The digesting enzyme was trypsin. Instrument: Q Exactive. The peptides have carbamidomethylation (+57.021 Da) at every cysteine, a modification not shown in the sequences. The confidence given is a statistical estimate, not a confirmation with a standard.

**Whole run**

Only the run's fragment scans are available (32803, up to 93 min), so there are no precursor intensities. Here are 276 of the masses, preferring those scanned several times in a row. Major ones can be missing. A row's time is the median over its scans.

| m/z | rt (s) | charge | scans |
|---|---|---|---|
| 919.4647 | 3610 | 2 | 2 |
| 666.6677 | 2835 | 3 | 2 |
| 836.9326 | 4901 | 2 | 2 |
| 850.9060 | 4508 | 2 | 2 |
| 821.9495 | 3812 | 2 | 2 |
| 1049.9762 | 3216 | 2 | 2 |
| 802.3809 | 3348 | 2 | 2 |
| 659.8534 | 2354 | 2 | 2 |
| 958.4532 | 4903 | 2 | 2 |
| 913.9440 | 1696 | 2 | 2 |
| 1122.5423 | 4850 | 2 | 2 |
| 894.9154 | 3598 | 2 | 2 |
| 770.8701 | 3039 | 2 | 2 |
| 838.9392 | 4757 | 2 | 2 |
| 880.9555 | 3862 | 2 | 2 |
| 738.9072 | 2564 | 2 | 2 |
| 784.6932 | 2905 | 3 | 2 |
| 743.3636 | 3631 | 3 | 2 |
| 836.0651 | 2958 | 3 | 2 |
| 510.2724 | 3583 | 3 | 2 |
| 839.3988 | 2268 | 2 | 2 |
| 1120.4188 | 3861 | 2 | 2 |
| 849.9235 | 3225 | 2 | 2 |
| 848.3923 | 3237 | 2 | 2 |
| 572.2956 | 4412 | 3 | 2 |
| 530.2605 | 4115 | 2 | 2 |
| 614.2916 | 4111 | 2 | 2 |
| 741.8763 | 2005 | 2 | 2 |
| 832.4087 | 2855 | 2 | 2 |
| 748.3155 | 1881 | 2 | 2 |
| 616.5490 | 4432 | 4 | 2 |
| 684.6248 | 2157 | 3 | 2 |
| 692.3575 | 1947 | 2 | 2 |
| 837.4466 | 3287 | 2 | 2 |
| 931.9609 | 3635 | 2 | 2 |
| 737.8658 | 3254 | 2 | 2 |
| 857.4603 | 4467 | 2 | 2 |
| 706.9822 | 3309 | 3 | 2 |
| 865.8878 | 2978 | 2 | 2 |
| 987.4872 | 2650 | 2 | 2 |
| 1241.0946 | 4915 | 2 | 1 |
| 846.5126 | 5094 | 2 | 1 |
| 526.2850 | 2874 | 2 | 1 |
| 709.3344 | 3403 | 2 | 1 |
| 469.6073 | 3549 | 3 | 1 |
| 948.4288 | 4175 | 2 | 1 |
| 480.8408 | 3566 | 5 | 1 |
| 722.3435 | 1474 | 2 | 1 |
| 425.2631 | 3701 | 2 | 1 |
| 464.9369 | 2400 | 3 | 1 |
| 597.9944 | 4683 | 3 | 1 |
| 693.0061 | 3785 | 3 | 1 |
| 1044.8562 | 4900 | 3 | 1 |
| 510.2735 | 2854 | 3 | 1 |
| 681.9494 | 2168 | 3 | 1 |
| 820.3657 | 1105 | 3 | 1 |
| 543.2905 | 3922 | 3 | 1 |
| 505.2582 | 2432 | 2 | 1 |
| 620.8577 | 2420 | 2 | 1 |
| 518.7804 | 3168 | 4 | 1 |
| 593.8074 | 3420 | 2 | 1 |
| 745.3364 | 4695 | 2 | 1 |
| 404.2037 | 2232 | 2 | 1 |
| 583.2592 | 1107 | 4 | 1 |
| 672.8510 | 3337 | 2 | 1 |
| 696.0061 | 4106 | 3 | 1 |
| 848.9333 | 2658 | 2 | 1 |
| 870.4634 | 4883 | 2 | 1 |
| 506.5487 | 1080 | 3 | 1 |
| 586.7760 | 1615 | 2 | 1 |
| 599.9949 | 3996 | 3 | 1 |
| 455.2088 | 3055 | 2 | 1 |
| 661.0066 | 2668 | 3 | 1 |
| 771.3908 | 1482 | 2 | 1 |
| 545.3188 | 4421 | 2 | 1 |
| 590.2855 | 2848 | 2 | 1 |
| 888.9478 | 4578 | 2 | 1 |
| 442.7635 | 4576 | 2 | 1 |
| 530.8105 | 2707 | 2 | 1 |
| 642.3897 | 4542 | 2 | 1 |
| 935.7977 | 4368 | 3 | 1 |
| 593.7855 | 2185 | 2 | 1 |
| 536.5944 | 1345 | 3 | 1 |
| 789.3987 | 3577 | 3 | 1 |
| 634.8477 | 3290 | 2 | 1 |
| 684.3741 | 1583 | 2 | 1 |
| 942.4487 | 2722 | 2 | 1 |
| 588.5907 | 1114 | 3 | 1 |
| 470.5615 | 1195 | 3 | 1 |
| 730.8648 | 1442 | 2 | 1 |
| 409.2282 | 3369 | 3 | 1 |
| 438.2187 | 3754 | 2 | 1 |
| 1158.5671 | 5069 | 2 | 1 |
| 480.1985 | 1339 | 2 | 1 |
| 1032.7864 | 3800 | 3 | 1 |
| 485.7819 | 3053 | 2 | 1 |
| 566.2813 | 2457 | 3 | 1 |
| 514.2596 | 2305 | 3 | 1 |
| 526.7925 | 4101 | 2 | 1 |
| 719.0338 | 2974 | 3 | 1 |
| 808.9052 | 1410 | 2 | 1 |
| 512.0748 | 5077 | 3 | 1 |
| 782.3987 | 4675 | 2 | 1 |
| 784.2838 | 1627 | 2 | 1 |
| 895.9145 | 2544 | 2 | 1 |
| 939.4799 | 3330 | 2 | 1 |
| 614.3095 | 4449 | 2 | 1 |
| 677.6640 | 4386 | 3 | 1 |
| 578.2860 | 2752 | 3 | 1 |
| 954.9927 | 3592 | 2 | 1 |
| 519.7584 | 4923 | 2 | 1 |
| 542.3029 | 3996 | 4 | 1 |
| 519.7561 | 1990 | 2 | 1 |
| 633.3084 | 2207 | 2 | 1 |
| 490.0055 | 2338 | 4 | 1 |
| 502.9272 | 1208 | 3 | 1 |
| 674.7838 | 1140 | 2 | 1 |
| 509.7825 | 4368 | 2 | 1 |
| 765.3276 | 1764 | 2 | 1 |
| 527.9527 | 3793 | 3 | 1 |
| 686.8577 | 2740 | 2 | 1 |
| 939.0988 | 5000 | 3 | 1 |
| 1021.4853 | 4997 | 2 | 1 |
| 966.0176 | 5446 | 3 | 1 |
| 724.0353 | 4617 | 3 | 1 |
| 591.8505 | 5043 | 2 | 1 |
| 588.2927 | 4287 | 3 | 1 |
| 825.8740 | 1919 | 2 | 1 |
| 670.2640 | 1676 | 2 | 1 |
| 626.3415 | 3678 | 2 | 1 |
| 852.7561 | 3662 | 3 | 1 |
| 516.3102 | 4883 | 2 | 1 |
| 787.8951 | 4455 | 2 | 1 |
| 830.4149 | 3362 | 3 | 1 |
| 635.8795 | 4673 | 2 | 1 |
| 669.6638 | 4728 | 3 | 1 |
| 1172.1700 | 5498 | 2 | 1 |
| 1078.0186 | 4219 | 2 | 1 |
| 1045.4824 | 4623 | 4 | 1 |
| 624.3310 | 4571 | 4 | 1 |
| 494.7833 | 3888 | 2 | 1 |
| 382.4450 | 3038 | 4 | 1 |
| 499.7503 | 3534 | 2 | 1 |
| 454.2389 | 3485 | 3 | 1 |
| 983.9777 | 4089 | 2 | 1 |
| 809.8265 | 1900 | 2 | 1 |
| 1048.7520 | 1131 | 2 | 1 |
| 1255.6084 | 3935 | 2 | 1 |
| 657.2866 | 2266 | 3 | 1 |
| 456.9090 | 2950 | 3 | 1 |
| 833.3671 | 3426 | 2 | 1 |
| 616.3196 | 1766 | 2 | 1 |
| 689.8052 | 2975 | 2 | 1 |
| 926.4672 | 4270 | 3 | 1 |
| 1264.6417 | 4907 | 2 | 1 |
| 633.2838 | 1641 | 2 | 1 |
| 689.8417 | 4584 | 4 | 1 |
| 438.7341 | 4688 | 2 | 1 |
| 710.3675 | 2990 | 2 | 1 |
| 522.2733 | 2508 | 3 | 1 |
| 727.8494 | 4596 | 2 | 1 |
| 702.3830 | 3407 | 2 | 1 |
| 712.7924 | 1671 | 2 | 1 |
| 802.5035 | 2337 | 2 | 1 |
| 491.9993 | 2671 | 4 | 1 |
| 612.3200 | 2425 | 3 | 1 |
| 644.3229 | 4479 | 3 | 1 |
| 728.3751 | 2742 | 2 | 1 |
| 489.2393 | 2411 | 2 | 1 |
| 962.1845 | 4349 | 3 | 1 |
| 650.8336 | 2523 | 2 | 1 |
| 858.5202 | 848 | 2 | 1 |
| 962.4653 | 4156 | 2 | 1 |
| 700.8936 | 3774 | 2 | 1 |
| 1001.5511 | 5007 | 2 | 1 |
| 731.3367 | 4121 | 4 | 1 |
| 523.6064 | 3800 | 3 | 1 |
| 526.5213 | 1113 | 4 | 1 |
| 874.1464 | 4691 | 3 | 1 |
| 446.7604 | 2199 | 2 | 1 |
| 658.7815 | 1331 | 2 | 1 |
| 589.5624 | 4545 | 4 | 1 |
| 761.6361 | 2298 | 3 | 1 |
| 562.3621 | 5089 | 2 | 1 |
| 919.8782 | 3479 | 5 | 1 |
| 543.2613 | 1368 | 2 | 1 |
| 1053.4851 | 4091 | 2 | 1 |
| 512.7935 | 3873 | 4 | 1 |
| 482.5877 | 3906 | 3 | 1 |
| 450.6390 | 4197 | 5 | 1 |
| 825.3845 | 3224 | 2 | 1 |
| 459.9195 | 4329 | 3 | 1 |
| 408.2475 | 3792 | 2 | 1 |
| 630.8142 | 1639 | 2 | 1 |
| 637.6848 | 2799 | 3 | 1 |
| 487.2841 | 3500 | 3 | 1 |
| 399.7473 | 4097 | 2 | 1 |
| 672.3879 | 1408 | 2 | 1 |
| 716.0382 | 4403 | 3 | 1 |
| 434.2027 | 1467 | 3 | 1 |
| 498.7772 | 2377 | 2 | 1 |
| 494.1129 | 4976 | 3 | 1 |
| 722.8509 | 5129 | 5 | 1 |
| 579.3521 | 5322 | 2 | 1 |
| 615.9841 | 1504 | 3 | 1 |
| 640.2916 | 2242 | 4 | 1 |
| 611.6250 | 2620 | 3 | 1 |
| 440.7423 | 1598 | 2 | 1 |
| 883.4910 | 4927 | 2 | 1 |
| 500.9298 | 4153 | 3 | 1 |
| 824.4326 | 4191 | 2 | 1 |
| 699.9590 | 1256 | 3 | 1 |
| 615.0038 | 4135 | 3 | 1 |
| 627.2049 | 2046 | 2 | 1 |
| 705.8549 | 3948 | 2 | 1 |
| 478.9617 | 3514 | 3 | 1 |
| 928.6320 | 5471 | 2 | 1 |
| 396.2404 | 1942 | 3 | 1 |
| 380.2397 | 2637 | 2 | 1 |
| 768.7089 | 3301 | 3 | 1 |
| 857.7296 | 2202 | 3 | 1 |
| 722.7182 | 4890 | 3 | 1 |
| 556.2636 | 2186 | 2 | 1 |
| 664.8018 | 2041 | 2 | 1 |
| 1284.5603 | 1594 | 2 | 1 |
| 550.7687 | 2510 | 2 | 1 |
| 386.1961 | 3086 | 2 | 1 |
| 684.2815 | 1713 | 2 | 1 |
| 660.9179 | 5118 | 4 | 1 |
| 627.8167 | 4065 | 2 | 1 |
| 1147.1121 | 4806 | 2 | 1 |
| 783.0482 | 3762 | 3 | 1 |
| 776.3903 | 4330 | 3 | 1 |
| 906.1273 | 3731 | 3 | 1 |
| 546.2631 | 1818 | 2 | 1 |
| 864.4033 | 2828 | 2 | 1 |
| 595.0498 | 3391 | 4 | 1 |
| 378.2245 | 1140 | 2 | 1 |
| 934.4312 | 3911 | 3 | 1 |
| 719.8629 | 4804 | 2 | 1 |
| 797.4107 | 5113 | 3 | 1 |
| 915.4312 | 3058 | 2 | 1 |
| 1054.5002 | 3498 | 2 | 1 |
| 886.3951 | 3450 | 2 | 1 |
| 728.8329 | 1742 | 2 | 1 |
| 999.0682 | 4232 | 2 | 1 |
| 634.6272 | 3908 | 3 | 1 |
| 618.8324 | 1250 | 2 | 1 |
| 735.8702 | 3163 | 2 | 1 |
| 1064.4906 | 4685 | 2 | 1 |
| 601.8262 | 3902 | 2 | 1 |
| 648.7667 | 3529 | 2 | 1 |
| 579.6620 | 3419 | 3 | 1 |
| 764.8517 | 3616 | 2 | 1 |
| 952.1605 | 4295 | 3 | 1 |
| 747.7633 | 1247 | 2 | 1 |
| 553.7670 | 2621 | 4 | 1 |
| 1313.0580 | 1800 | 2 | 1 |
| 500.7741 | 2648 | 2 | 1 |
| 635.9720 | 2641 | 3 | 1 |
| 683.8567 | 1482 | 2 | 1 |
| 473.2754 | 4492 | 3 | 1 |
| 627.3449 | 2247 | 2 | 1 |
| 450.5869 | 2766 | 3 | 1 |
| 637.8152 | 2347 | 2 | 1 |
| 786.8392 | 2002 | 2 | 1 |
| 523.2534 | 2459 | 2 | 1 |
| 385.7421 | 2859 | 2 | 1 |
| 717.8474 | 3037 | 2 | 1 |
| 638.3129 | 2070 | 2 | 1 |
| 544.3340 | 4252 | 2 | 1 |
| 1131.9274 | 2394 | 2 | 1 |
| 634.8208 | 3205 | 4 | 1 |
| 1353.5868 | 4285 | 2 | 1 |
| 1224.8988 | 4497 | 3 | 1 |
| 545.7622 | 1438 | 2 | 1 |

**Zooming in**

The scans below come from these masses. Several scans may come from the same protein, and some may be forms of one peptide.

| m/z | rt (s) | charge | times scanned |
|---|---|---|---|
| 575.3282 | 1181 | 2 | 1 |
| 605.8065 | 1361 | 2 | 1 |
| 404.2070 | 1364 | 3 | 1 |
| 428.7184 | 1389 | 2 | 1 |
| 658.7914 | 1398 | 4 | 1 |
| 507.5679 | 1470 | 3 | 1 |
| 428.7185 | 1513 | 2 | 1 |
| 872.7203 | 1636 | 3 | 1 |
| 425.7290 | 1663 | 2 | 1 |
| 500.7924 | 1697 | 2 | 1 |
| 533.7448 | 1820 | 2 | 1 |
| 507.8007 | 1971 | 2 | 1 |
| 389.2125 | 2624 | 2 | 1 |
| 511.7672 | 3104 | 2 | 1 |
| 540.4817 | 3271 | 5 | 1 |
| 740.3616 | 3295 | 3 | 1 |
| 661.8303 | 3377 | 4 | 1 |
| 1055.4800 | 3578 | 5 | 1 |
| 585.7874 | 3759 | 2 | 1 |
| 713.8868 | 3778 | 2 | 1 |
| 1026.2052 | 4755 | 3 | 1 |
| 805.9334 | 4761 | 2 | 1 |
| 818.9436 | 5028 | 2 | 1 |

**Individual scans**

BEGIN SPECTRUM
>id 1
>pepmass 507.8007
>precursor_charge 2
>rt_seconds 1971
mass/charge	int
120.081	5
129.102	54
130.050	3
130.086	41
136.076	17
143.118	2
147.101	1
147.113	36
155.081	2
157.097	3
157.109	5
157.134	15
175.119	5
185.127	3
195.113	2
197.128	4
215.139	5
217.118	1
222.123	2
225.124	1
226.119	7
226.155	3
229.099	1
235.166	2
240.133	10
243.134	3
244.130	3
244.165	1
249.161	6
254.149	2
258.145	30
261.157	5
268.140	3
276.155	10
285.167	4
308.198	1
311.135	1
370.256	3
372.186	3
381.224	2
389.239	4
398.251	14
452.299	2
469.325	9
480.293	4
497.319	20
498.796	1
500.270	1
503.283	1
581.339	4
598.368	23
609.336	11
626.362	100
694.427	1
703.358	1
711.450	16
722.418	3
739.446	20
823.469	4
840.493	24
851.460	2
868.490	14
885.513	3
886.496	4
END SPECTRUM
Proposed sequence: RQLVEIEK - 0.99
Assigned peaks: 129.102 y(1)-H2O | 130.086 y(1)-NH3 | 147.113 y(1) | 215.139 EI-CO internal | 225.124 EI-H2O internal | 243.134 EI internal | 249.161 b(4)²⁺ | 258.145 y(2)-H2O | 268.140 b(2)-NH3 | 276.155 y(2) | 285.167 b(2) | 370.256 a(3) | 381.224 b(3)-NH3 | 389.239 y(3) | 398.251 b(3) | 469.325 a(4) | 480.293 b(4)-NH3 | 497.319 b(4) | 498.796 precursor-H2O²⁺ | 500.270 y(4)-H2O | 598.368 a(5) | 609.336 b(5)-NH3 | 626.362 b(5) | 711.450 a(6) | 722.418 b(6)-NH3 | 739.446 b(6) | 840.493 a(7) | 851.460 b(7)-NH3 | 868.490 b(7)

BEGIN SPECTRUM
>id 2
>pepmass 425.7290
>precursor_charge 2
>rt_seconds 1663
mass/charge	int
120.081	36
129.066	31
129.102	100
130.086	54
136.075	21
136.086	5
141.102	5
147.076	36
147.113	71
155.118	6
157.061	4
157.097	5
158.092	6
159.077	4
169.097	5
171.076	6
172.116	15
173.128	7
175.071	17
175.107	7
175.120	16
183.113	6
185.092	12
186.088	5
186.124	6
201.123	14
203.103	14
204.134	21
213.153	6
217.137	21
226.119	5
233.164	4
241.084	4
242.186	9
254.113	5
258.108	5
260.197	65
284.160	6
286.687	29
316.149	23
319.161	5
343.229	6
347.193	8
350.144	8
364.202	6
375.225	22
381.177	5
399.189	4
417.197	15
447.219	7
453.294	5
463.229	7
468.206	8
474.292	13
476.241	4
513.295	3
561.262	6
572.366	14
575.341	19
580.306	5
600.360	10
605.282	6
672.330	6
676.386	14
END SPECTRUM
Proposed sequence: TSSTVDLK - 0.85
Assigned peaks: 129.102 y(1)-H2O | 130.086 y(1)-NH3 | 147.113 y(1) | 171.076 b(2)-H2O | 242.186 y(2)-H2O | 258.108 b(3)-H2O | 260.197 y(2) | 316.149 TVD internal | 375.225 y(3) | 474.292 y(4) | 476.241 b(5) | 575.341 y(5)

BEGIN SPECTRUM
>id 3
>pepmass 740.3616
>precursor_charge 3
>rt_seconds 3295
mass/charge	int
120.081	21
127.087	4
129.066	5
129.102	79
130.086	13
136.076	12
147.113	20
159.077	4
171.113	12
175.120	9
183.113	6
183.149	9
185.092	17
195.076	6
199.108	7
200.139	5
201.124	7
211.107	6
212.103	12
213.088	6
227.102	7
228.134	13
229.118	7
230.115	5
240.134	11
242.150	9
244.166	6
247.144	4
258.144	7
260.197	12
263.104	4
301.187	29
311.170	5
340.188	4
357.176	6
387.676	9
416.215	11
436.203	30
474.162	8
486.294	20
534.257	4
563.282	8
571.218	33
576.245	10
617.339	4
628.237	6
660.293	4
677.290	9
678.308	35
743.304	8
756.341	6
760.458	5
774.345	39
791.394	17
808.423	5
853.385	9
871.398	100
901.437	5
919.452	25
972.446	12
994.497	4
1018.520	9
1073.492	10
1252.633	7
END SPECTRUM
Proposed sequence: KESAFDLQVQTTPPTCDGPK - 0.99
Assigned peaks: 120.081 immonium F | 129.102 y(1)-H2O | 130.086 y(1)-NH3 | 147.113 y(1) | 159.077 SA internal | 171.113 TP-CO internal | 199.108 TP internal | 200.139 QV-CO internal | 201.124 DL-CO internal | 212.103 QT-H2O internal | 228.134 QV internal | 229.118 DL internal | 230.115 QT internal | 240.134 b(2)-H2O | 242.150 LQ internal | 244.166 y(2) | 258.144 b(2) | 263.104 FD internal | 301.187 y(3) | 357.176 DLQ internal | 387.676 y(7)²⁺ | 416.215 b(4) | 436.203 y(8)²⁺ | 474.162 PTCD internal | 563.282 b(5) | 571.218 PPTCD internal | 576.245 y(5) | 628.237 PPTCDG internal | 660.293 b(6)-H2O | 677.290 y(6) | 678.308 b(6) | 756.341 y(7)-H2O | 774.345 y(7) | 791.394 b(7) | 853.385 y(8)-H2O | 871.398 y(8) | 901.437 b(8)-H2O | 919.452 b(8) | 972.446 y(9) | 1018.520 b(9) | 1073.492 y(10)

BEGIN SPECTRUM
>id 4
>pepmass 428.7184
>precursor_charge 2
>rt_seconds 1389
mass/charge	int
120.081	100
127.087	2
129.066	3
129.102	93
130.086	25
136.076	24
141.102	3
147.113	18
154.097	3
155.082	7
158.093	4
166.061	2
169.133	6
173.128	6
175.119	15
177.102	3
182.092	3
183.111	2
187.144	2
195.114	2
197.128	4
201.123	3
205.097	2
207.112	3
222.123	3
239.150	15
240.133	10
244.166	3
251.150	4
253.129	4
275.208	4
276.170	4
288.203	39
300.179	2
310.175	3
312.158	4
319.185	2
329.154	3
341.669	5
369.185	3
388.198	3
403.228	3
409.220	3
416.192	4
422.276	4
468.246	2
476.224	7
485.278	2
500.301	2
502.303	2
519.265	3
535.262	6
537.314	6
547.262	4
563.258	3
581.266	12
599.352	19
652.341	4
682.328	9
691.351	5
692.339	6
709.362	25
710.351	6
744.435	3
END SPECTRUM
Proposed sequence: FGDRAYK - 0.99
Assigned peaks: 120.081 immonium F | 129.102 y(1)-H2O | 130.086 y(1)-NH3 | 136.076 immonium Y | 147.113 y(1) | 177.102 a(2) | 205.097 b(2) | 310.175 y(2) | 329.154 GDR internal | 476.224 b(4) | 519.265 a(5) | 537.314 y(4) | 547.262 b(5) | 652.341 y(5) | 691.351 y(6)-H2O | 692.339 y(6)-NH3 | 709.362 y(6)

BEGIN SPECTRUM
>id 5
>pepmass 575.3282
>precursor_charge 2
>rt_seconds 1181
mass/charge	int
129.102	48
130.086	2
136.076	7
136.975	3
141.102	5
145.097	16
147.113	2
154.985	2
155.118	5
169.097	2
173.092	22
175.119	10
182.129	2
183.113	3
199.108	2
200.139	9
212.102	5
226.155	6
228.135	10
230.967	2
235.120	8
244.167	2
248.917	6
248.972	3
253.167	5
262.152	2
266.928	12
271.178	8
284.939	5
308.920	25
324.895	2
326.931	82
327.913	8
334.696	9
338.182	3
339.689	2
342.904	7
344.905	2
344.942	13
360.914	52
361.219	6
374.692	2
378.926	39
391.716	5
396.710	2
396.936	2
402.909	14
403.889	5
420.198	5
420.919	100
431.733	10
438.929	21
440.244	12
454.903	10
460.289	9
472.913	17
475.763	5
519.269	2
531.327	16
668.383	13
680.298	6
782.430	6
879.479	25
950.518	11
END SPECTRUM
Proposed sequence: AKAPNHAVVSR - 0.98
Assigned peaks: 175.119 y(1) | 182.129 b(2)-H2O | 183.113 b(2)-NH3 | 200.139 b(2) | 253.167 b(3)-H2O | 262.152 y(2) | 271.178 b(3) | 334.696 y(6)²⁺ | 361.219 y(3) | 391.716 y(7)²⁺ | 420.198 APNH internal | 431.733 y(8)-NH3²⁺ | 440.244 y(8)²⁺ | 460.289 y(4) | 475.763 y(9)²⁺ | 519.269 PNHAV internal | 531.327 y(5) | 668.383 y(6) | 782.430 y(7) | 879.479 y(8) | 950.518 y(9)

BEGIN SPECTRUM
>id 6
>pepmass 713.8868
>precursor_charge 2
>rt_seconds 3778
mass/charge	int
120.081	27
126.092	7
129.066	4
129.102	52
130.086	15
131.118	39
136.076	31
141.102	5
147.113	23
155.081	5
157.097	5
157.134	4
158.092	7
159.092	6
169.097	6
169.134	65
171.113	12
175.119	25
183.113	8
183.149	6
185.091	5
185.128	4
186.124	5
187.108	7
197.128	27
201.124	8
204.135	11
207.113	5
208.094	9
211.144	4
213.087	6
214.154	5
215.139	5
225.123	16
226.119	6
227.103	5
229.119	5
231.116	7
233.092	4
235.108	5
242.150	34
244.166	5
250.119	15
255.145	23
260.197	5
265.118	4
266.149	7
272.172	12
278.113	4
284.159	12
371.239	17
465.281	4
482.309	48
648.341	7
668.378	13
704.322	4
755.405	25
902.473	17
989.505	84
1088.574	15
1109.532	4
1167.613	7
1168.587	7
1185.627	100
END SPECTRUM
Proposed sequence: IQPVSFSGEPLPR - 0.99
Assigned peaks: 120.081 immonium F | 158.092 y(1)-NH3 | 169.097 VS-H2O internal | 169.134 PV-CO internal | 175.119 y(1) | 183.149 PL-CO internal | 187.108 VS internal | 197.128 PV internal | 207.113 SF-CO internal | 211.144 PL internal | 214.154 a(2) | 225.123 b(2)-NH3 | 226.119 QP internal | 227.103 EP internal | 235.108 SF internal | 242.150 b(2) | 255.145 y(2)-NH3 | 266.149 PVS-H2O internal | 272.172 y(2) | 284.159 PVS internal | 465.281 y(4)-NH3 | 482.309 y(4) | 648.341 y(12)-H2O²⁺ | 668.378 y(6) | 755.405 y(7) | 902.473 y(8) | 989.505 y(9) | 1088.574 y(10) | 1167.613 y(11)-H2O | 1185.627 y(11)

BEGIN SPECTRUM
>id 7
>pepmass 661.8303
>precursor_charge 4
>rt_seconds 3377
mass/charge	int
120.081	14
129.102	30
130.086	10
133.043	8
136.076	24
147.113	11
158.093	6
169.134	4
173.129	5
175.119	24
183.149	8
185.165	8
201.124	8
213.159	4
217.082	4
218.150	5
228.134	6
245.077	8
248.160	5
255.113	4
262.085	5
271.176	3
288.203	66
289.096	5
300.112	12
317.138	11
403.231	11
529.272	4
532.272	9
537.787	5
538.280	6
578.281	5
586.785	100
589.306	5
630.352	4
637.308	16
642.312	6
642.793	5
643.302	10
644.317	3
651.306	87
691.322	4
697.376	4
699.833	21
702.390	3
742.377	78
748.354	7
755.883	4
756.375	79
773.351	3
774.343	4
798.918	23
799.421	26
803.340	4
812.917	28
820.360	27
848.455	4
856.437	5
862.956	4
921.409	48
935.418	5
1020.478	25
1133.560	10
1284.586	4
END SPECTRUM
Proposed sequence: CRPGYRPVADEPIIVTCQEDLR - 0.99
Assigned peaks: 133.043 a(1) | 136.076 immonium Y | 158.093 y(1)-NH3 | 173.129 VT-CO internal | 175.119 y(1) | 185.165 IV-CO internal | 201.124 VT internal | 213.159 IV internal | 217.082 DE-CO internal | 245.077 DE internal | 262.085 TC internal | 271.176 y(2)-NH3 | 288.203 y(2) | 289.096 CQ internal | 300.112 b(2)-NH3 | 317.138 b(2) | 403.231 y(3) | 529.272 b(9)²⁺ | 532.272 y(4) | 586.785 b(10)²⁺ | 642.793 b(11)-NH3²⁺ | 643.302 y(5)-NH3 | 651.306 b(11)²⁺ | 691.322 b(12)-NH3²⁺ | 699.833 b(12)²⁺ | 756.375 b(13)²⁺ | 773.351 b(6)-NH3 | 803.340 y(6)-NH3 | 812.917 b(14)²⁺ | 820.360 y(6) | 921.409 y(7) | 1020.478 y(8) | 1133.560 y(9) | 1284.586 b(11)-NH3

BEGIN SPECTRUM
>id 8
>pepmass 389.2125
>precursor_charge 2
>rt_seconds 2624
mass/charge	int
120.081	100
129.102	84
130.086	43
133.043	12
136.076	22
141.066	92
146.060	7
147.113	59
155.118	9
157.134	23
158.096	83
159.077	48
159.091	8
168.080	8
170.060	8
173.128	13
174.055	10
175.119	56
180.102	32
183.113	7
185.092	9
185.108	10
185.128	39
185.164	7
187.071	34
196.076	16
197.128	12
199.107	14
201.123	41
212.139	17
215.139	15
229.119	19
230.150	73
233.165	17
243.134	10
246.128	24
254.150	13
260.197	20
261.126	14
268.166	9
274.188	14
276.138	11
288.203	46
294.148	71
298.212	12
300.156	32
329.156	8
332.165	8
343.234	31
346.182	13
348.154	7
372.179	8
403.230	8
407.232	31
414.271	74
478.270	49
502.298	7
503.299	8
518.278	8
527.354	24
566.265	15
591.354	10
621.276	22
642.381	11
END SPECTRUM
Proposed sequence: ADIALM(ox)K - 0.99
Assigned peaks: 129.102 y(1)-H2O | 130.086 y(1)-NH3 | 147.113 y(1) | 159.077 a(2) | 187.071 b(2) | 230.150 y(2)-CH4SO | 276.138 y(2)-H2O | 294.148 y(2) | 298.212 IAL internal | 300.156 b(3) | 332.165 ALM(ox) internal | 343.234 y(3)-CH4SO | 407.232 y(3) | 414.271 y(4)-CH4SO | 478.270 y(4) | 527.354 y(5)-CH4SO | 591.354 y(5) | 642.381 y(6)-CH4SO

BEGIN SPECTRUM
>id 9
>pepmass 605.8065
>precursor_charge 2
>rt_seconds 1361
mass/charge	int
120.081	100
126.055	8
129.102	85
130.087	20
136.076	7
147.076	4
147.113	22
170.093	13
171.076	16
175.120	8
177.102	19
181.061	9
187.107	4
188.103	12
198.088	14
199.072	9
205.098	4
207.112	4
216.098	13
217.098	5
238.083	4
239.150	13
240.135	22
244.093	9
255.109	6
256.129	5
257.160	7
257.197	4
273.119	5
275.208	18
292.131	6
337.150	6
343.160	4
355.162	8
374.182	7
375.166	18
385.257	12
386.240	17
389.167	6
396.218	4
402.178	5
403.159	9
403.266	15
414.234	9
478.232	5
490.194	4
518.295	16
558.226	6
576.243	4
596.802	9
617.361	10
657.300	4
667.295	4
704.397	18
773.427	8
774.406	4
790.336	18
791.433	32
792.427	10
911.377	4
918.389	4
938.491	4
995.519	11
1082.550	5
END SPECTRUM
Proposed sequence: QSGFSSVDQKK - 0.99
Assigned peaks: 120.081 immonium F | 129.102 y(1)-H2O | 130.087 y(1)-NH3 | 147.113 y(1) | 177.102 GF-CO internal | 187.107 SV internal | 188.103 a(2) | 198.088 b(2)-H2O | 199.072 b(2)-NH3 | 205.098 GF internal | 216.098 b(2) | 244.093 DQ internal | 255.109 b(3)-H2O | 257.160 QK internal | 257.197 y(2)-H2O | 273.119 b(3) | 275.208 y(2) | 292.131 SGF internal | 343.160 VDQ internal | 385.257 y(3)-H2O | 386.240 y(3)-NH3 | 389.167 SSVD internal | 396.218 y(7)²⁺ | 402.178 b(4)-H2O | 403.159 b(4)-NH3 | 403.266 y(3) | 490.194 b(5)-NH3 | 518.295 y(4) | 576.243 b(6)-H2O | 596.802 precursor-H2O²⁺ | 617.361 y(5) | 704.397 y(6) | 773.427 y(7)-H2O | 774.406 y(7)-NH3 | 790.336 b(8)-H2O | 791.433 y(7) | 918.389 b(9)-H2O | 938.491 y(8) | 995.519 y(9) | 1082.550 y(10)

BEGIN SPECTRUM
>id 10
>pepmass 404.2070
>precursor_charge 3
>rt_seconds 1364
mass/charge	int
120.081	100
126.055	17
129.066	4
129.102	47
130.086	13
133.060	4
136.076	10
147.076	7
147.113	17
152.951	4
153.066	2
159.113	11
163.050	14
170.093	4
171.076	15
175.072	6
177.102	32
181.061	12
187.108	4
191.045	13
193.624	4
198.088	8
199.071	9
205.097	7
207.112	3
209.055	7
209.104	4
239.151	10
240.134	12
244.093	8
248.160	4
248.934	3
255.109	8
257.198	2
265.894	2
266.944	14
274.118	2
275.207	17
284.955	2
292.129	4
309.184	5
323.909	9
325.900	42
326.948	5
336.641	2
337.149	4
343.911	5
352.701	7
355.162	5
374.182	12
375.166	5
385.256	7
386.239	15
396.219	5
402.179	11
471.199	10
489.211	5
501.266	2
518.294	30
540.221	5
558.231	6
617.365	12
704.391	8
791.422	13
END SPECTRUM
The same neutral mass as scan 9, at another charge and at about the same time. Recurring here: scan 9's y(1), y(2), y(4), y(5), y(6), y(7) and y(7)²⁺.
Proposed sequence: QSGFSSVDQKK - 0.99
Assigned peaks: 120.081 immonium F | 129.102 y(1)-H2O | 130.086 y(1)-NH3 | 147.076 SS-CO internal | 147.113 y(1) | 159.113 SV-CO internal | 175.072 SS internal | 177.102 GF-CO internal | 187.108 SV internal | 193.624 y(3)-NH3²⁺ | 198.088 b(2)-H2O | 199.071 b(2)-NH3 | 205.097 GF internal | 244.093 DQ internal | 255.109 b(3)-H2O | 257.198 y(2)-H2O | 274.118 SGF-H2O internal | 275.207 y(2) | 292.129 SGF internal | 309.184 y(5)²⁺ | 352.701 y(6)²⁺ | 385.256 y(3)-H2O | 386.239 y(3)-NH3 | 396.219 y(7)²⁺ | 402.179 b(4)-H2O | 489.211 b(5)-H2O | 501.266 y(4)-NH3 | 518.294 y(4) | 617.365 y(5) | 704.391 y(6) | 791.422 y(7)

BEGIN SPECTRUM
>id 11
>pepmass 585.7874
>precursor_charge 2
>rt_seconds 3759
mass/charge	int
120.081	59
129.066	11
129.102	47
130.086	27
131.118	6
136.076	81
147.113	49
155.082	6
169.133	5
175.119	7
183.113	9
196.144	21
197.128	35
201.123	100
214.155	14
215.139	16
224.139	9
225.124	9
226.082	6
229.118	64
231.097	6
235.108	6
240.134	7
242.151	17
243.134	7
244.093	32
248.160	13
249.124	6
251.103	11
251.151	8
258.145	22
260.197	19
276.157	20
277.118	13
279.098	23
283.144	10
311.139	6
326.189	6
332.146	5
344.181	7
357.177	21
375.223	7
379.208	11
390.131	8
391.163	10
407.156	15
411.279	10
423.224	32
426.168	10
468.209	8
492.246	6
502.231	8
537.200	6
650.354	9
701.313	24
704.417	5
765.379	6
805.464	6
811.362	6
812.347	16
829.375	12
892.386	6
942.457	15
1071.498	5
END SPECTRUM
Proposed sequence: VEIQDYFEK - 0.99
Assigned peaks: 120.081 immonium F | 129.102 y(1)-H2O | 130.086 y(1)-NH3 | 136.076 immonium Y | 147.113 y(1) | 201.123 a(2) | 214.155 IQ-CO internal | 215.139 EI-CO internal | 225.124 EI-H2O internal | 229.118 b(2) | 242.151 IQ internal | 243.134 EI internal | 244.093 QD internal | 249.124 FE-CO internal | 251.103 DY-CO internal | 258.145 y(2)-H2O | 276.157 y(2) | 277.118 FE internal | 279.098 DY internal | 283.144 YF-CO internal | 311.139 YF internal | 357.177 IQD internal | 407.156 QDY internal | 423.224 y(3) | 426.168 DYF internal | 701.313 y(5) | 811.362 y(6)-H2O | 812.347 y(6)-NH3 | 829.375 y(6) | 942.457 y(7) | 1071.498 y(8)

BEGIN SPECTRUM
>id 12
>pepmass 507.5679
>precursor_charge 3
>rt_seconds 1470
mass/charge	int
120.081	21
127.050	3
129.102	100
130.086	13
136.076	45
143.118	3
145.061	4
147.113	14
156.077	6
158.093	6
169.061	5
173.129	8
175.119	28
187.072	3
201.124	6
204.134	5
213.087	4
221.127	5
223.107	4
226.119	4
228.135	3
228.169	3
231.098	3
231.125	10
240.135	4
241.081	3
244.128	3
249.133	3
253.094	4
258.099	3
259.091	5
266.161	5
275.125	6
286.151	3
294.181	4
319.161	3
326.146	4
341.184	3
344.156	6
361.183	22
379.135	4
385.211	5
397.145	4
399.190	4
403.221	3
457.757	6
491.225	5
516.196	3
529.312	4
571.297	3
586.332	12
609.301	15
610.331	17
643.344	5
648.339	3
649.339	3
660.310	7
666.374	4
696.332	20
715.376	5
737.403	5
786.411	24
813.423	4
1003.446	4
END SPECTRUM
Proposed sequence: KHHDGSYSTFGER - 0.99
Assigned peaks: 120.081 immonium F | 136.076 immonium Y | 158.093 y(1)-NH3 | 175.119 y(1) | 249.133 b(2)-NH3 | 266.161 b(2) | 286.151 y(2)-H2O | 344.156 y(3)-NH3 | 361.183 y(3) | 385.211 b(3)-H2O | 397.145 HDGS internal | 403.221 b(3) | 491.225 y(4)-NH3 | 609.301 y(5) | 696.332 y(6) | 1003.446 y(9)

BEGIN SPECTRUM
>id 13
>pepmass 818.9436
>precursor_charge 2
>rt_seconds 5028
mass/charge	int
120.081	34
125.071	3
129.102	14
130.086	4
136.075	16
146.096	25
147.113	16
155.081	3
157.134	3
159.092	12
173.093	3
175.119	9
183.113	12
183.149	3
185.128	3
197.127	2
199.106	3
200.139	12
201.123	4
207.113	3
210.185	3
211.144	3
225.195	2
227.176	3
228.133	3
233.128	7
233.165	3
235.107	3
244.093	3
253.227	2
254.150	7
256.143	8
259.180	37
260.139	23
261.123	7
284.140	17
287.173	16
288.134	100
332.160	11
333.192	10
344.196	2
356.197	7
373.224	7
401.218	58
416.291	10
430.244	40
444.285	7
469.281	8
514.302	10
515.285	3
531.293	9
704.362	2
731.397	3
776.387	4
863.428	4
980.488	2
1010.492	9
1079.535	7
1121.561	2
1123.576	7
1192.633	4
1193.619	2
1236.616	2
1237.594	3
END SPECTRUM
Proposed sequence: (+26)-FNLILFSSSATPWK - 0.90
Assigned peaks: 120.081 immonium F | 129.102 y(1)-H2O | 130.086 y(1)-NH3 | 146.096 a(1) | 147.113 y(1) | 155.081 AT-H2O internal | 159.092 immonium W | 173.093 AT internal | 199.106 TP internal | 200.139 NL-CO internal | 207.113 FS-CO internal | 227.176 LI internal | 228.133 NL internal | 235.107 FS internal | 256.143 PW-CO internal | 260.139 a(2) | 284.140 PW internal | 288.134 b(2) | 333.192 y(2) | 373.224 a(3) | 401.218 b(3) | 430.244 y(3) | 514.302 b(4) | 531.293 y(4) | 776.387 y(7) | 863.428 y(8) | 1010.492 y(9) | 1123.576 y(10)

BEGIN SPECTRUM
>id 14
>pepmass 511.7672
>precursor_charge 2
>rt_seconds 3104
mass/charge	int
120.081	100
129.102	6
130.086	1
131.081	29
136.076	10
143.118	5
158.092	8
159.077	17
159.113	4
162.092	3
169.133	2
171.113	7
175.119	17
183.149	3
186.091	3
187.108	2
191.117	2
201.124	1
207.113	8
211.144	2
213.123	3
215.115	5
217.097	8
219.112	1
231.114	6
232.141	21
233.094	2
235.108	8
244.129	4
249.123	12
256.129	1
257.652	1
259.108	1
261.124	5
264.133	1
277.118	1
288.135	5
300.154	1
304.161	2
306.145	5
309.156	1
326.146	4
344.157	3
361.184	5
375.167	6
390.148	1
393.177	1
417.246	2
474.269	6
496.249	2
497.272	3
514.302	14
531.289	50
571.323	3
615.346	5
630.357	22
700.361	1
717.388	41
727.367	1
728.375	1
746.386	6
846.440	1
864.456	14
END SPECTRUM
Proposed sequence: SAFSVGLEGR - 0.99
Assigned peaks: 120.081 immonium F | 131.081 a(2) | 143.118 GL-CO internal | 158.092 y(1)-NH3 | 159.077 b(2) | 159.113 SV-CO internal | 171.113 GL internal | 175.119 y(1) | 187.108 SV internal | 191.117 AF-CO internal | 207.113 FS-CO internal | 215.115 y(2)-NH3 | 217.097 FS-H2O internal | 219.112 AF internal | 232.141 y(2) | 235.108 FS internal | 244.129 SVG internal | 288.135 b(3)-H2O | 300.154 GLE internal | 306.145 b(3) | 344.157 y(3)-NH3 | 361.184 y(3) | 375.167 b(4)-H2O | 393.177 b(4) | 474.269 y(4) | 531.289 y(5) | 630.357 y(6) | 700.361 y(7)-NH3 | 717.388 y(7) | 846.440 y(8)-H2O | 864.456 y(8)

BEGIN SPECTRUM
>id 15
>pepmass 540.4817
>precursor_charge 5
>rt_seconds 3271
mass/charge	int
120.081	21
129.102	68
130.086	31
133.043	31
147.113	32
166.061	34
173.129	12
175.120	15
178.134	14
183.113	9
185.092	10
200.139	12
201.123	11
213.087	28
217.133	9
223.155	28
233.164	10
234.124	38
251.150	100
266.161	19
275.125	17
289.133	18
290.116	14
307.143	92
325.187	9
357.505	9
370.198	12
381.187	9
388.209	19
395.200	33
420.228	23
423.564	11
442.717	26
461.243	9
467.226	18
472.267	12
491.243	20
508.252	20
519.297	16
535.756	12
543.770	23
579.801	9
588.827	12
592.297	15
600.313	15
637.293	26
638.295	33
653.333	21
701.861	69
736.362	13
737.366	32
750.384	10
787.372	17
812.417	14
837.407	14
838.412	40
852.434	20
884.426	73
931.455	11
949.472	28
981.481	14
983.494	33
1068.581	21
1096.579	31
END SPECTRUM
Proposed sequence: LHHKDDKPDLPPFARPEADVLCK - 0.99
Assigned peaks: 120.081 immonium F | 129.102 y(1)-H2O | 130.086 y(1)-NH3 | 133.043 immonium C(cam) | 147.113 y(1) | 223.155 a(2) | 251.150 b(2) | 289.133 y(2)-H2O | 290.116 y(2)-NH3 | 307.143 y(2) | 370.198 b(3)-H2O | 381.187 HKD internal | 388.209 b(3) | 420.228 y(3) | 472.267 PFAR internal | 519.297 y(4) | 543.770 b(9)²⁺ | 579.801 y(10)²⁺ | 600.313 b(10)²⁺ | 653.333 y(11)²⁺ | 701.861 y(12)²⁺ | 750.384 y(13)²⁺ | 931.455 y(8)

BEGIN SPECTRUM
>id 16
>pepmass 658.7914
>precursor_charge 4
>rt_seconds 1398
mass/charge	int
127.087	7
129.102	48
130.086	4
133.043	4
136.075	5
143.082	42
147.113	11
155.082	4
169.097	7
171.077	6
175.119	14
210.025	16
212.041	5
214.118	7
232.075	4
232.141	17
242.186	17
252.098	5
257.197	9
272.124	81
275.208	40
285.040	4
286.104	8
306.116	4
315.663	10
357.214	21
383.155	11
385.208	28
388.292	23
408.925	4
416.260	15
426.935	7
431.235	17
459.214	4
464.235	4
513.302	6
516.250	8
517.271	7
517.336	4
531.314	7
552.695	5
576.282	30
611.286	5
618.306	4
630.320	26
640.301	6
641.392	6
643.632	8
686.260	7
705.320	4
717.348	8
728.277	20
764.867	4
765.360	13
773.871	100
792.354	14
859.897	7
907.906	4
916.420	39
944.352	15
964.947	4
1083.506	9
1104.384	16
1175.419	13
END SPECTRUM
Proposed sequence: NGPM(ox)GSSGPP(ox)GDP(ox)GHRGPP(ox)GEP(ox)GVEGR - 0.35
Assigned peaks: 175.119 y(1) | 232.141 y(2) | 252.098 b(3)-NH3 | 286.104 P(ox)GD internal | 315.663 y(6)²⁺ | 383.155 PP(ox)GD internal | 464.235 P(ox)GHR internal | 516.250 y(15)³⁺ | 517.271 y(5) | 611.286 y(18)³⁺ | 630.320 y(6) | 643.632 y(19)³⁺ | 686.260 b(8)-H2O | 717.348 y(14)²⁺ | 764.867 y(15)-H2O²⁺ | 765.360 y(15)-NH3²⁺ | 773.871 y(15)²⁺ | 859.897 y(17)²⁺ | 907.906 y(18)-NH3²⁺ | 916.420 y(18)²⁺ | 964.947 y(19)²⁺ | 1083.506 y(11)

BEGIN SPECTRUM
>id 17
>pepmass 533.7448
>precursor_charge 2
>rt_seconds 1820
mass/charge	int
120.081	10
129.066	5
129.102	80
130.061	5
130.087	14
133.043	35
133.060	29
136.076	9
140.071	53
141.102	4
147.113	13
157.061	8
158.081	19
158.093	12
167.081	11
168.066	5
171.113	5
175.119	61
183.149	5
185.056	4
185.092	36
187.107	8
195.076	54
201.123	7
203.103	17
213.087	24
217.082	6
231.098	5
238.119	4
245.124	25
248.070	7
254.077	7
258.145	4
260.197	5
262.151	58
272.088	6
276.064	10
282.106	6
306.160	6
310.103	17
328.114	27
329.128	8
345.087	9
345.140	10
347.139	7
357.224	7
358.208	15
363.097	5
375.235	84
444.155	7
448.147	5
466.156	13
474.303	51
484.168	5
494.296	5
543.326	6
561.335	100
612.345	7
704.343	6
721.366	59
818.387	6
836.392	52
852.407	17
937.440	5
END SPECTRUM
Proposed sequence: ETDCSVLSR - 0.99
Assigned peaks: 133.043 immonium C(cam) | 158.093 y(1)-NH3 | 175.119 y(1) | 187.107 SV internal | 201.123 LS internal | 203.103 a(2) | 213.087 b(2)-H2O | 217.082 TD internal | 231.098 b(2) | 245.124 y(2)-NH3 | 248.070 CS internal | 262.151 y(2) | 276.064 DC internal | 328.114 b(3)-H2O | 329.128 CSV-H2O internal | 345.087 DCS-H2O internal | 347.139 CSV internal | 357.224 y(3)-H2O | 358.208 y(3)-NH3 | 363.097 DCS internal | 375.235 y(3) | 474.303 y(4) | 543.326 y(5)-H2O | 561.335 y(5) | 704.343 y(6)-NH3 | 721.366 y(6) | 818.387 y(7)-H2O | 836.392 y(7) | 937.440 y(8)

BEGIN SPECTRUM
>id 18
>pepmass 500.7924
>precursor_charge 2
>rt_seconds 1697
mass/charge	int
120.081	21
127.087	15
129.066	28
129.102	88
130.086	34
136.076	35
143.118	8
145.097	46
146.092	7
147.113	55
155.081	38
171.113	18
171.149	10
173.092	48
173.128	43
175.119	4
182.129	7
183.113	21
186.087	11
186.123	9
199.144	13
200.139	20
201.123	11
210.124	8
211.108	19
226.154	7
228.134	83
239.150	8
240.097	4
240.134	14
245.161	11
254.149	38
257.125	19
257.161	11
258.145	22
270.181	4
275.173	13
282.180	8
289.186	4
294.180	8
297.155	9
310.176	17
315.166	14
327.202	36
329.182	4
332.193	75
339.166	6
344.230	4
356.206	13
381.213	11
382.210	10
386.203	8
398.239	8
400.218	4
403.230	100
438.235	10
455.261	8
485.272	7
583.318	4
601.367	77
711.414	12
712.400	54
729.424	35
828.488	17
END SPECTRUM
Proposed sequence: ATVQVVAGQK - 0.99
Assigned peaks: 129.066 AG internal | 129.102 y(1)-H2O | 130.086 y(1)-NH3 | 143.118 VA-CO internal | 145.097 a(2) | 147.113 y(1) | 155.081 b(2)-H2O | 171.113 VA internal | 171.149 VV-CO internal | 173.092 b(2) | 173.128 TV-CO internal | 183.113 TV-H2O internal | 186.087 GQ internal | 199.144 VV internal | 200.139 VQ-CO internal | 201.123 TV internal | 228.134 VQ internal | 254.149 b(3)-H2O | 257.125 AGQ internal | 257.161 y(2)-H2O | 258.145 y(2)-NH3 | 270.181 VVA internal | 275.173 y(2) | 315.166 y(3)-NH3 | 327.202 VQV internal | 329.182 TVQ internal | 332.193 y(3) | 382.210 b(4)-H2O | 386.203 y(4)-NH3 | 398.239 QVVA internal | 400.218 b(4) | 403.230 y(4) | 485.272 y(5)-NH3 | 601.367 y(6) | 712.400 y(7)-NH3 | 729.424 y(7) | 828.488 y(8)

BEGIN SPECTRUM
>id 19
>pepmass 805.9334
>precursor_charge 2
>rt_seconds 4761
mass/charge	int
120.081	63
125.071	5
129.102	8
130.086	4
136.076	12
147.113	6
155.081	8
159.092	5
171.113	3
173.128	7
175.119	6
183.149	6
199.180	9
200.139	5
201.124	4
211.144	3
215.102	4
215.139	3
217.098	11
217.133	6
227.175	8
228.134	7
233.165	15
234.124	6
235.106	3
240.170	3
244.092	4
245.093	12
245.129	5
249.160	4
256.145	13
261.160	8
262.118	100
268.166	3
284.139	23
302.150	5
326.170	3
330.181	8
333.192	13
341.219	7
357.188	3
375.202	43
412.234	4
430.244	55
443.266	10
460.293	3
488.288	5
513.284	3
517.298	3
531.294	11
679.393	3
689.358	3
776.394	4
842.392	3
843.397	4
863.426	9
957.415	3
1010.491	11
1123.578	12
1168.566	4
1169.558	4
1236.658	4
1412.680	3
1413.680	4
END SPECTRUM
Against scan 13, the neutral mass is about 26.02 Da lighter. The peaks in common include scan 13's y(1), y(2), y(3), y(4), y(7), y(8), y(9) and y(10). Shifted by that mass: scan 13's b(2) to 262.118, b(3) to 375.202, b(4) to 488.288.
Proposed sequence: FNLILFSSSATPWK - 0.99
Assigned peaks: 120.081 immonium F | 129.102 y(1)-H2O | 130.086 y(1)-NH3 | 147.113 y(1) | 159.092 immonium W | 199.180 LI-CO internal | 200.139 NL-CO internal | 217.098 FS-H2O internal | 227.175 LI internal | 228.134 NL internal | 233.165 LF-CO internal | 234.124 a(2) | 235.106 FS internal | 245.093 b(2)-NH3 | 256.145 PW-CO internal | 261.160 LF internal | 262.118 b(2) | 284.139 PW internal | 333.192 y(2) | 341.219 NLI internal | 357.188 b(3)-H2O | 375.202 b(3) | 412.234 y(3)-H2O | 430.244 y(3) | 460.293 a(4) | 488.288 b(4) | 513.284 y(4)-H2O | 531.294 y(4) | 689.358 y(6) | 776.394 y(7) | 863.426 y(8) | 1010.491 y(9) | 1123.578 y(10) | 1236.658 y(11)

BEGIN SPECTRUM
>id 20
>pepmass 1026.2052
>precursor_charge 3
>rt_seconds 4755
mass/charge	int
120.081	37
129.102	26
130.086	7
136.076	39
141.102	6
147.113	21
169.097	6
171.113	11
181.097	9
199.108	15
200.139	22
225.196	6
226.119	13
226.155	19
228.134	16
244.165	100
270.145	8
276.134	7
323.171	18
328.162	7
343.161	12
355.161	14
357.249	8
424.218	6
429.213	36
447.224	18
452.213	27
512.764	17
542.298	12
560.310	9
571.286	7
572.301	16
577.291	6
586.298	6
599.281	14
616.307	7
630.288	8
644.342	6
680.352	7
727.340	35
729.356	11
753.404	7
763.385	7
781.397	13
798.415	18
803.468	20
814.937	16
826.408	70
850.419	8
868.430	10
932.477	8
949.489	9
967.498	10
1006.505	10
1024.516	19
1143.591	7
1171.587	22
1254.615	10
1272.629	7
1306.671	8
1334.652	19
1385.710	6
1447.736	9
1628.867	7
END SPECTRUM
Proposed sequence: TPALNFHSVGFYIPPQEFQVPTFTIPK selected as M+1 - 0.99
Assigned peaks: 120.081 immonium F | 129.102 y(1)-H2O | 130.086 y(1)-NH3 | 136.076 immonium Y | 141.102 PA-CO internal | 147.113 y(1) | 169.097 PA internal | 171.113 a(2) | 181.097 b(2)-H2O | 199.108 b(2) | 200.139 LN-CO internal | 226.119 PQ internal | 226.155 y(2)-H2O | 228.134 LN internal | 244.165 y(2) | 270.145 b(3) | 276.134 FQ internal | 323.171 PPQ internal | 355.161 PQE internal | 357.249 y(3) | 447.224 PTFT internal | 452.213 PPQE internal | 512.764 b(10)²⁺ | 560.310 PTFTI internal | 577.291 b(11)-H2O²⁺ | 586.298 b(11)²⁺ | 599.281 PPQEF internal | 630.288 PQEFQ internal | 644.342 b(6) | 680.352 PALNFH internal | 727.340 PPQEFQ internal | 729.356 PQEFQV internal | 753.404 a(7) | 763.385 b(7)-H2O | 781.397 b(7) | 803.468 y(7) | 814.937 y(14)²⁺ | 850.419 b(8)-H2O | 868.430 b(8) | 949.489 b(9)-H2O | 967.498 b(9) | 1006.505 b(10)-H2O | 1024.516 b(10) | 1143.591 a(11) | 1171.587 b(11) | 1334.652 b(12) | 1447.736 b(13) | 1628.867 y(14)

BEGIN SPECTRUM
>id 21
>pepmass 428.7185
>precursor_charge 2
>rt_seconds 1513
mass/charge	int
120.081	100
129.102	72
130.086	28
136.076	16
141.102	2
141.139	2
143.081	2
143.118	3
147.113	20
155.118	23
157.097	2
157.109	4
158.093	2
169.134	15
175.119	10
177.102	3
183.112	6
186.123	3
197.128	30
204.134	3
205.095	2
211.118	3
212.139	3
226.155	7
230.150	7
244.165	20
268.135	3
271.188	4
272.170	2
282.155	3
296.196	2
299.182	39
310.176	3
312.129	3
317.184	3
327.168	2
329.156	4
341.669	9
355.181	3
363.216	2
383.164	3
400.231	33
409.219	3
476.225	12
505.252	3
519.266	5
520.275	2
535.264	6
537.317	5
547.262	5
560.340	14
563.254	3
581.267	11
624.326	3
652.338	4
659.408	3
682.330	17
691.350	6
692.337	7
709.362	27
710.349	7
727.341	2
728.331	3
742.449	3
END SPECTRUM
Same precursor as scan 4, but 2 min later. Shared peaks include scan 4's b(2), b(4), b(5), y(1), y(2), y(4), y(5) and y(6).
Proposed sequence: FGDRAYK - 0.99
Assigned peaks: 120.081 immonium F | 129.102 y(1)-H2O | 130.086 y(1)-NH3 | 136.076 immonium Y | 147.113 y(1) | 177.102 a(2) | 205.095 b(2) | 310.176 y(2) | 329.156 GDR internal | 355.181 y(6)²⁺ | 476.225 b(4) | 519.266 a(5) | 537.317 y(4) | 547.262 b(5) | 652.338 y(5) | 691.350 y(6)-H2O | 692.337 y(6)-NH3 | 709.362 y(6)

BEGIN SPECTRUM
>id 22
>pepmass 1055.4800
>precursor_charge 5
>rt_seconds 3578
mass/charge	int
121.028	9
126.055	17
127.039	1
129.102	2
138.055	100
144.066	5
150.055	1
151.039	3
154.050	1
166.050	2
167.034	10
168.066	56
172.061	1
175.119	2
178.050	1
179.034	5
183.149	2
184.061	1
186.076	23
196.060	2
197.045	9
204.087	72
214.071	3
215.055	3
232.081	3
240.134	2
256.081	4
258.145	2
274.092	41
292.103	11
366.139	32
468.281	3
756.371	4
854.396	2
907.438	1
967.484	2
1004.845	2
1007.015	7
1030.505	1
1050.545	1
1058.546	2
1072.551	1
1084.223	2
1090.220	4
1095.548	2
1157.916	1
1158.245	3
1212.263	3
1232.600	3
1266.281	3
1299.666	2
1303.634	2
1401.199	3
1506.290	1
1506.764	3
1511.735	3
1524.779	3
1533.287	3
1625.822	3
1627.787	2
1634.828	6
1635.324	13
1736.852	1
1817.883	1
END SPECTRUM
Proposed sequence: EKPIPNKTVFVSVDAHAHQLSFTTNER plus an N-glycan near 2206 Da; its composition is open, taking the precursor as the M+2 isotope peak - 0.90
Assigned peaks: 138.055 oxonium HexNAc fragment | 144.066 oxonium HexNAc fragment | 168.066 oxonium HexNAc-2H2O | 175.119 y(1) | 186.076 oxonium HexNAc-H2O | 204.087 oxonium HexNAc | 240.134 b(2)-H2O | 258.145 b(2) | 274.092 oxonium NeuAc-H2O | 292.103 oxonium NeuAc | 366.139 oxonium HexHexNAc | 468.281 b(4) | 756.371 y(13)²⁺ | 854.396 y(7) | 967.484 y(8) | 1090.220 Y1³⁺ | 1095.548 y(9) | 1157.916 Y2³⁺ | 1158.245 Y2³⁺+i | 1232.600 y(10) | 1299.666 y(23)²⁺ | 1303.634 y(11) | 1511.735 y(13) | 1533.287 Y0²⁺ | 1634.828 Y1²⁺ | 1635.324 Y1²⁺+i

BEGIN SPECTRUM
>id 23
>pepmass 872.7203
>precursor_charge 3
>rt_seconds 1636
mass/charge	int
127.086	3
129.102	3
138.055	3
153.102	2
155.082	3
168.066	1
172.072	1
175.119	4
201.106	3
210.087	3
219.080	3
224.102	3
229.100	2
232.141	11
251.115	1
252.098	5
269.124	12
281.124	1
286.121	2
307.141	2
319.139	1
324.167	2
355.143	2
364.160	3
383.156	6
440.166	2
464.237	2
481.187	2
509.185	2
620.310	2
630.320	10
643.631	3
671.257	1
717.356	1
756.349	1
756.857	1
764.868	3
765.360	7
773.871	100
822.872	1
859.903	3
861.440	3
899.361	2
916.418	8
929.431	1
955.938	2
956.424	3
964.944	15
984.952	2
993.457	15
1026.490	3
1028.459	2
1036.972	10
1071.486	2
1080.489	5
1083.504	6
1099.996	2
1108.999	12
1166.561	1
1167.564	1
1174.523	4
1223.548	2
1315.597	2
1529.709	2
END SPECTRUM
Proposed sequence: NGPMGSSGPP(ox)GDP(ox)GHRGPP(ox)GEP(ox)GVEGR - 0.70
Assigned peaks: 127.086 GP-CO internal | 155.082 GP internal | 172.072 b(2) | 175.119 y(1) | 201.106 PM-CO internal | 229.100 PM internal | 232.141 y(2) | 251.115 b(3)-H2O | 252.098 b(3)-NH3 | 269.124 b(3) | 286.121 GPM internal | 383.156 PP(ox)GD internal | 464.237 P(ox)GHR internal | 620.310 y(12)²⁺ | 630.320 y(6) | 764.868 y(15)-H2O²⁺ | 765.360 y(15)-NH3²⁺ | 773.871 y(15)²⁺ | 822.872 y(16)-NH3²⁺ | 859.903 y(17)²⁺ | 916.418 y(18)²⁺ | 929.431 y(9) | 955.938 y(19)-H2O²⁺ | 956.424 y(19)-NH3²⁺ | 964.944 y(19)²⁺ | 984.952 y(20)-NH3²⁺ | 993.457 y(20)²⁺ | 1026.490 y(10) | 1028.459 y(21)-NH3²⁺ | 1036.972 y(21)²⁺ | 1071.486 y(22)-H2O²⁺ | 1080.489 y(22)²⁺ | 1083.504 y(11) | 1099.996 y(23)-H2O²⁺ | 1108.999 y(23)²⁺ | 1174.523 y(24)²⁺ | 1529.709 y(15)-NH3

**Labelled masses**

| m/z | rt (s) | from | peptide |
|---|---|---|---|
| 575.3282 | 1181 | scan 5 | AKAPNHAVVSR |
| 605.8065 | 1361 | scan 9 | QSGFSSVDQKK |
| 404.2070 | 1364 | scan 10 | QSGFSSVDQKK |
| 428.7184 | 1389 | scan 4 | FGDRAYK |
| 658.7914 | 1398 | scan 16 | NGPM(ox)GSSGPP(ox)GDP(ox)GHRGPP(ox)GEP(ox)GVEGR (only a guess) |
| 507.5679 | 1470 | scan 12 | KHHDGSYSTFGER |
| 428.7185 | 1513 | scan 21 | FGDRAYK |
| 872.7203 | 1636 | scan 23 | NGPMGSSGPP(ox)GDP(ox)GHRGPP(ox)GEP(ox)GVEGR (uncertain) |
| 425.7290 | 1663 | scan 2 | TSSTVDLK |
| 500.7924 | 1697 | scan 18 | ATVQVVAGQK |
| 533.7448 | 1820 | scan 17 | ETDCSVLSR |
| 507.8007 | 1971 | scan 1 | RQLVEIEK |
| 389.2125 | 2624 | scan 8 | ADIALM(ox)K |
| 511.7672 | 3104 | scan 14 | SAFSVGLEGR |
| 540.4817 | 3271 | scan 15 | LHHKDDKPDLPPFARPEADVLCK |
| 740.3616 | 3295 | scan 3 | KESAFDLQVQTTPPTCDGPK |
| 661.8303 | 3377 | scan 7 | CRPGYRPVADEPIIVTCQEDLR |
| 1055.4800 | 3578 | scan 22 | EKPIPNKTVFVSVDAHAHQLSFTTNER, glycosylated (about 2206 Da of glycan, composition uncertain), taking the precursor as the M+2 isotope peak |
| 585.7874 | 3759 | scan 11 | VEIQDYFEK |
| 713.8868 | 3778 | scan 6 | IQPVSFSGEPLPR |
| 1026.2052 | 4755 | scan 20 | TPALNFHSVGFYIPPQEFQVPTFTIPK selected as M+1 |
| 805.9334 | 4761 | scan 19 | FNLILFSSSATPWK |
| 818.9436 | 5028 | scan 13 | (+26)-FNLILFSSSATPWK |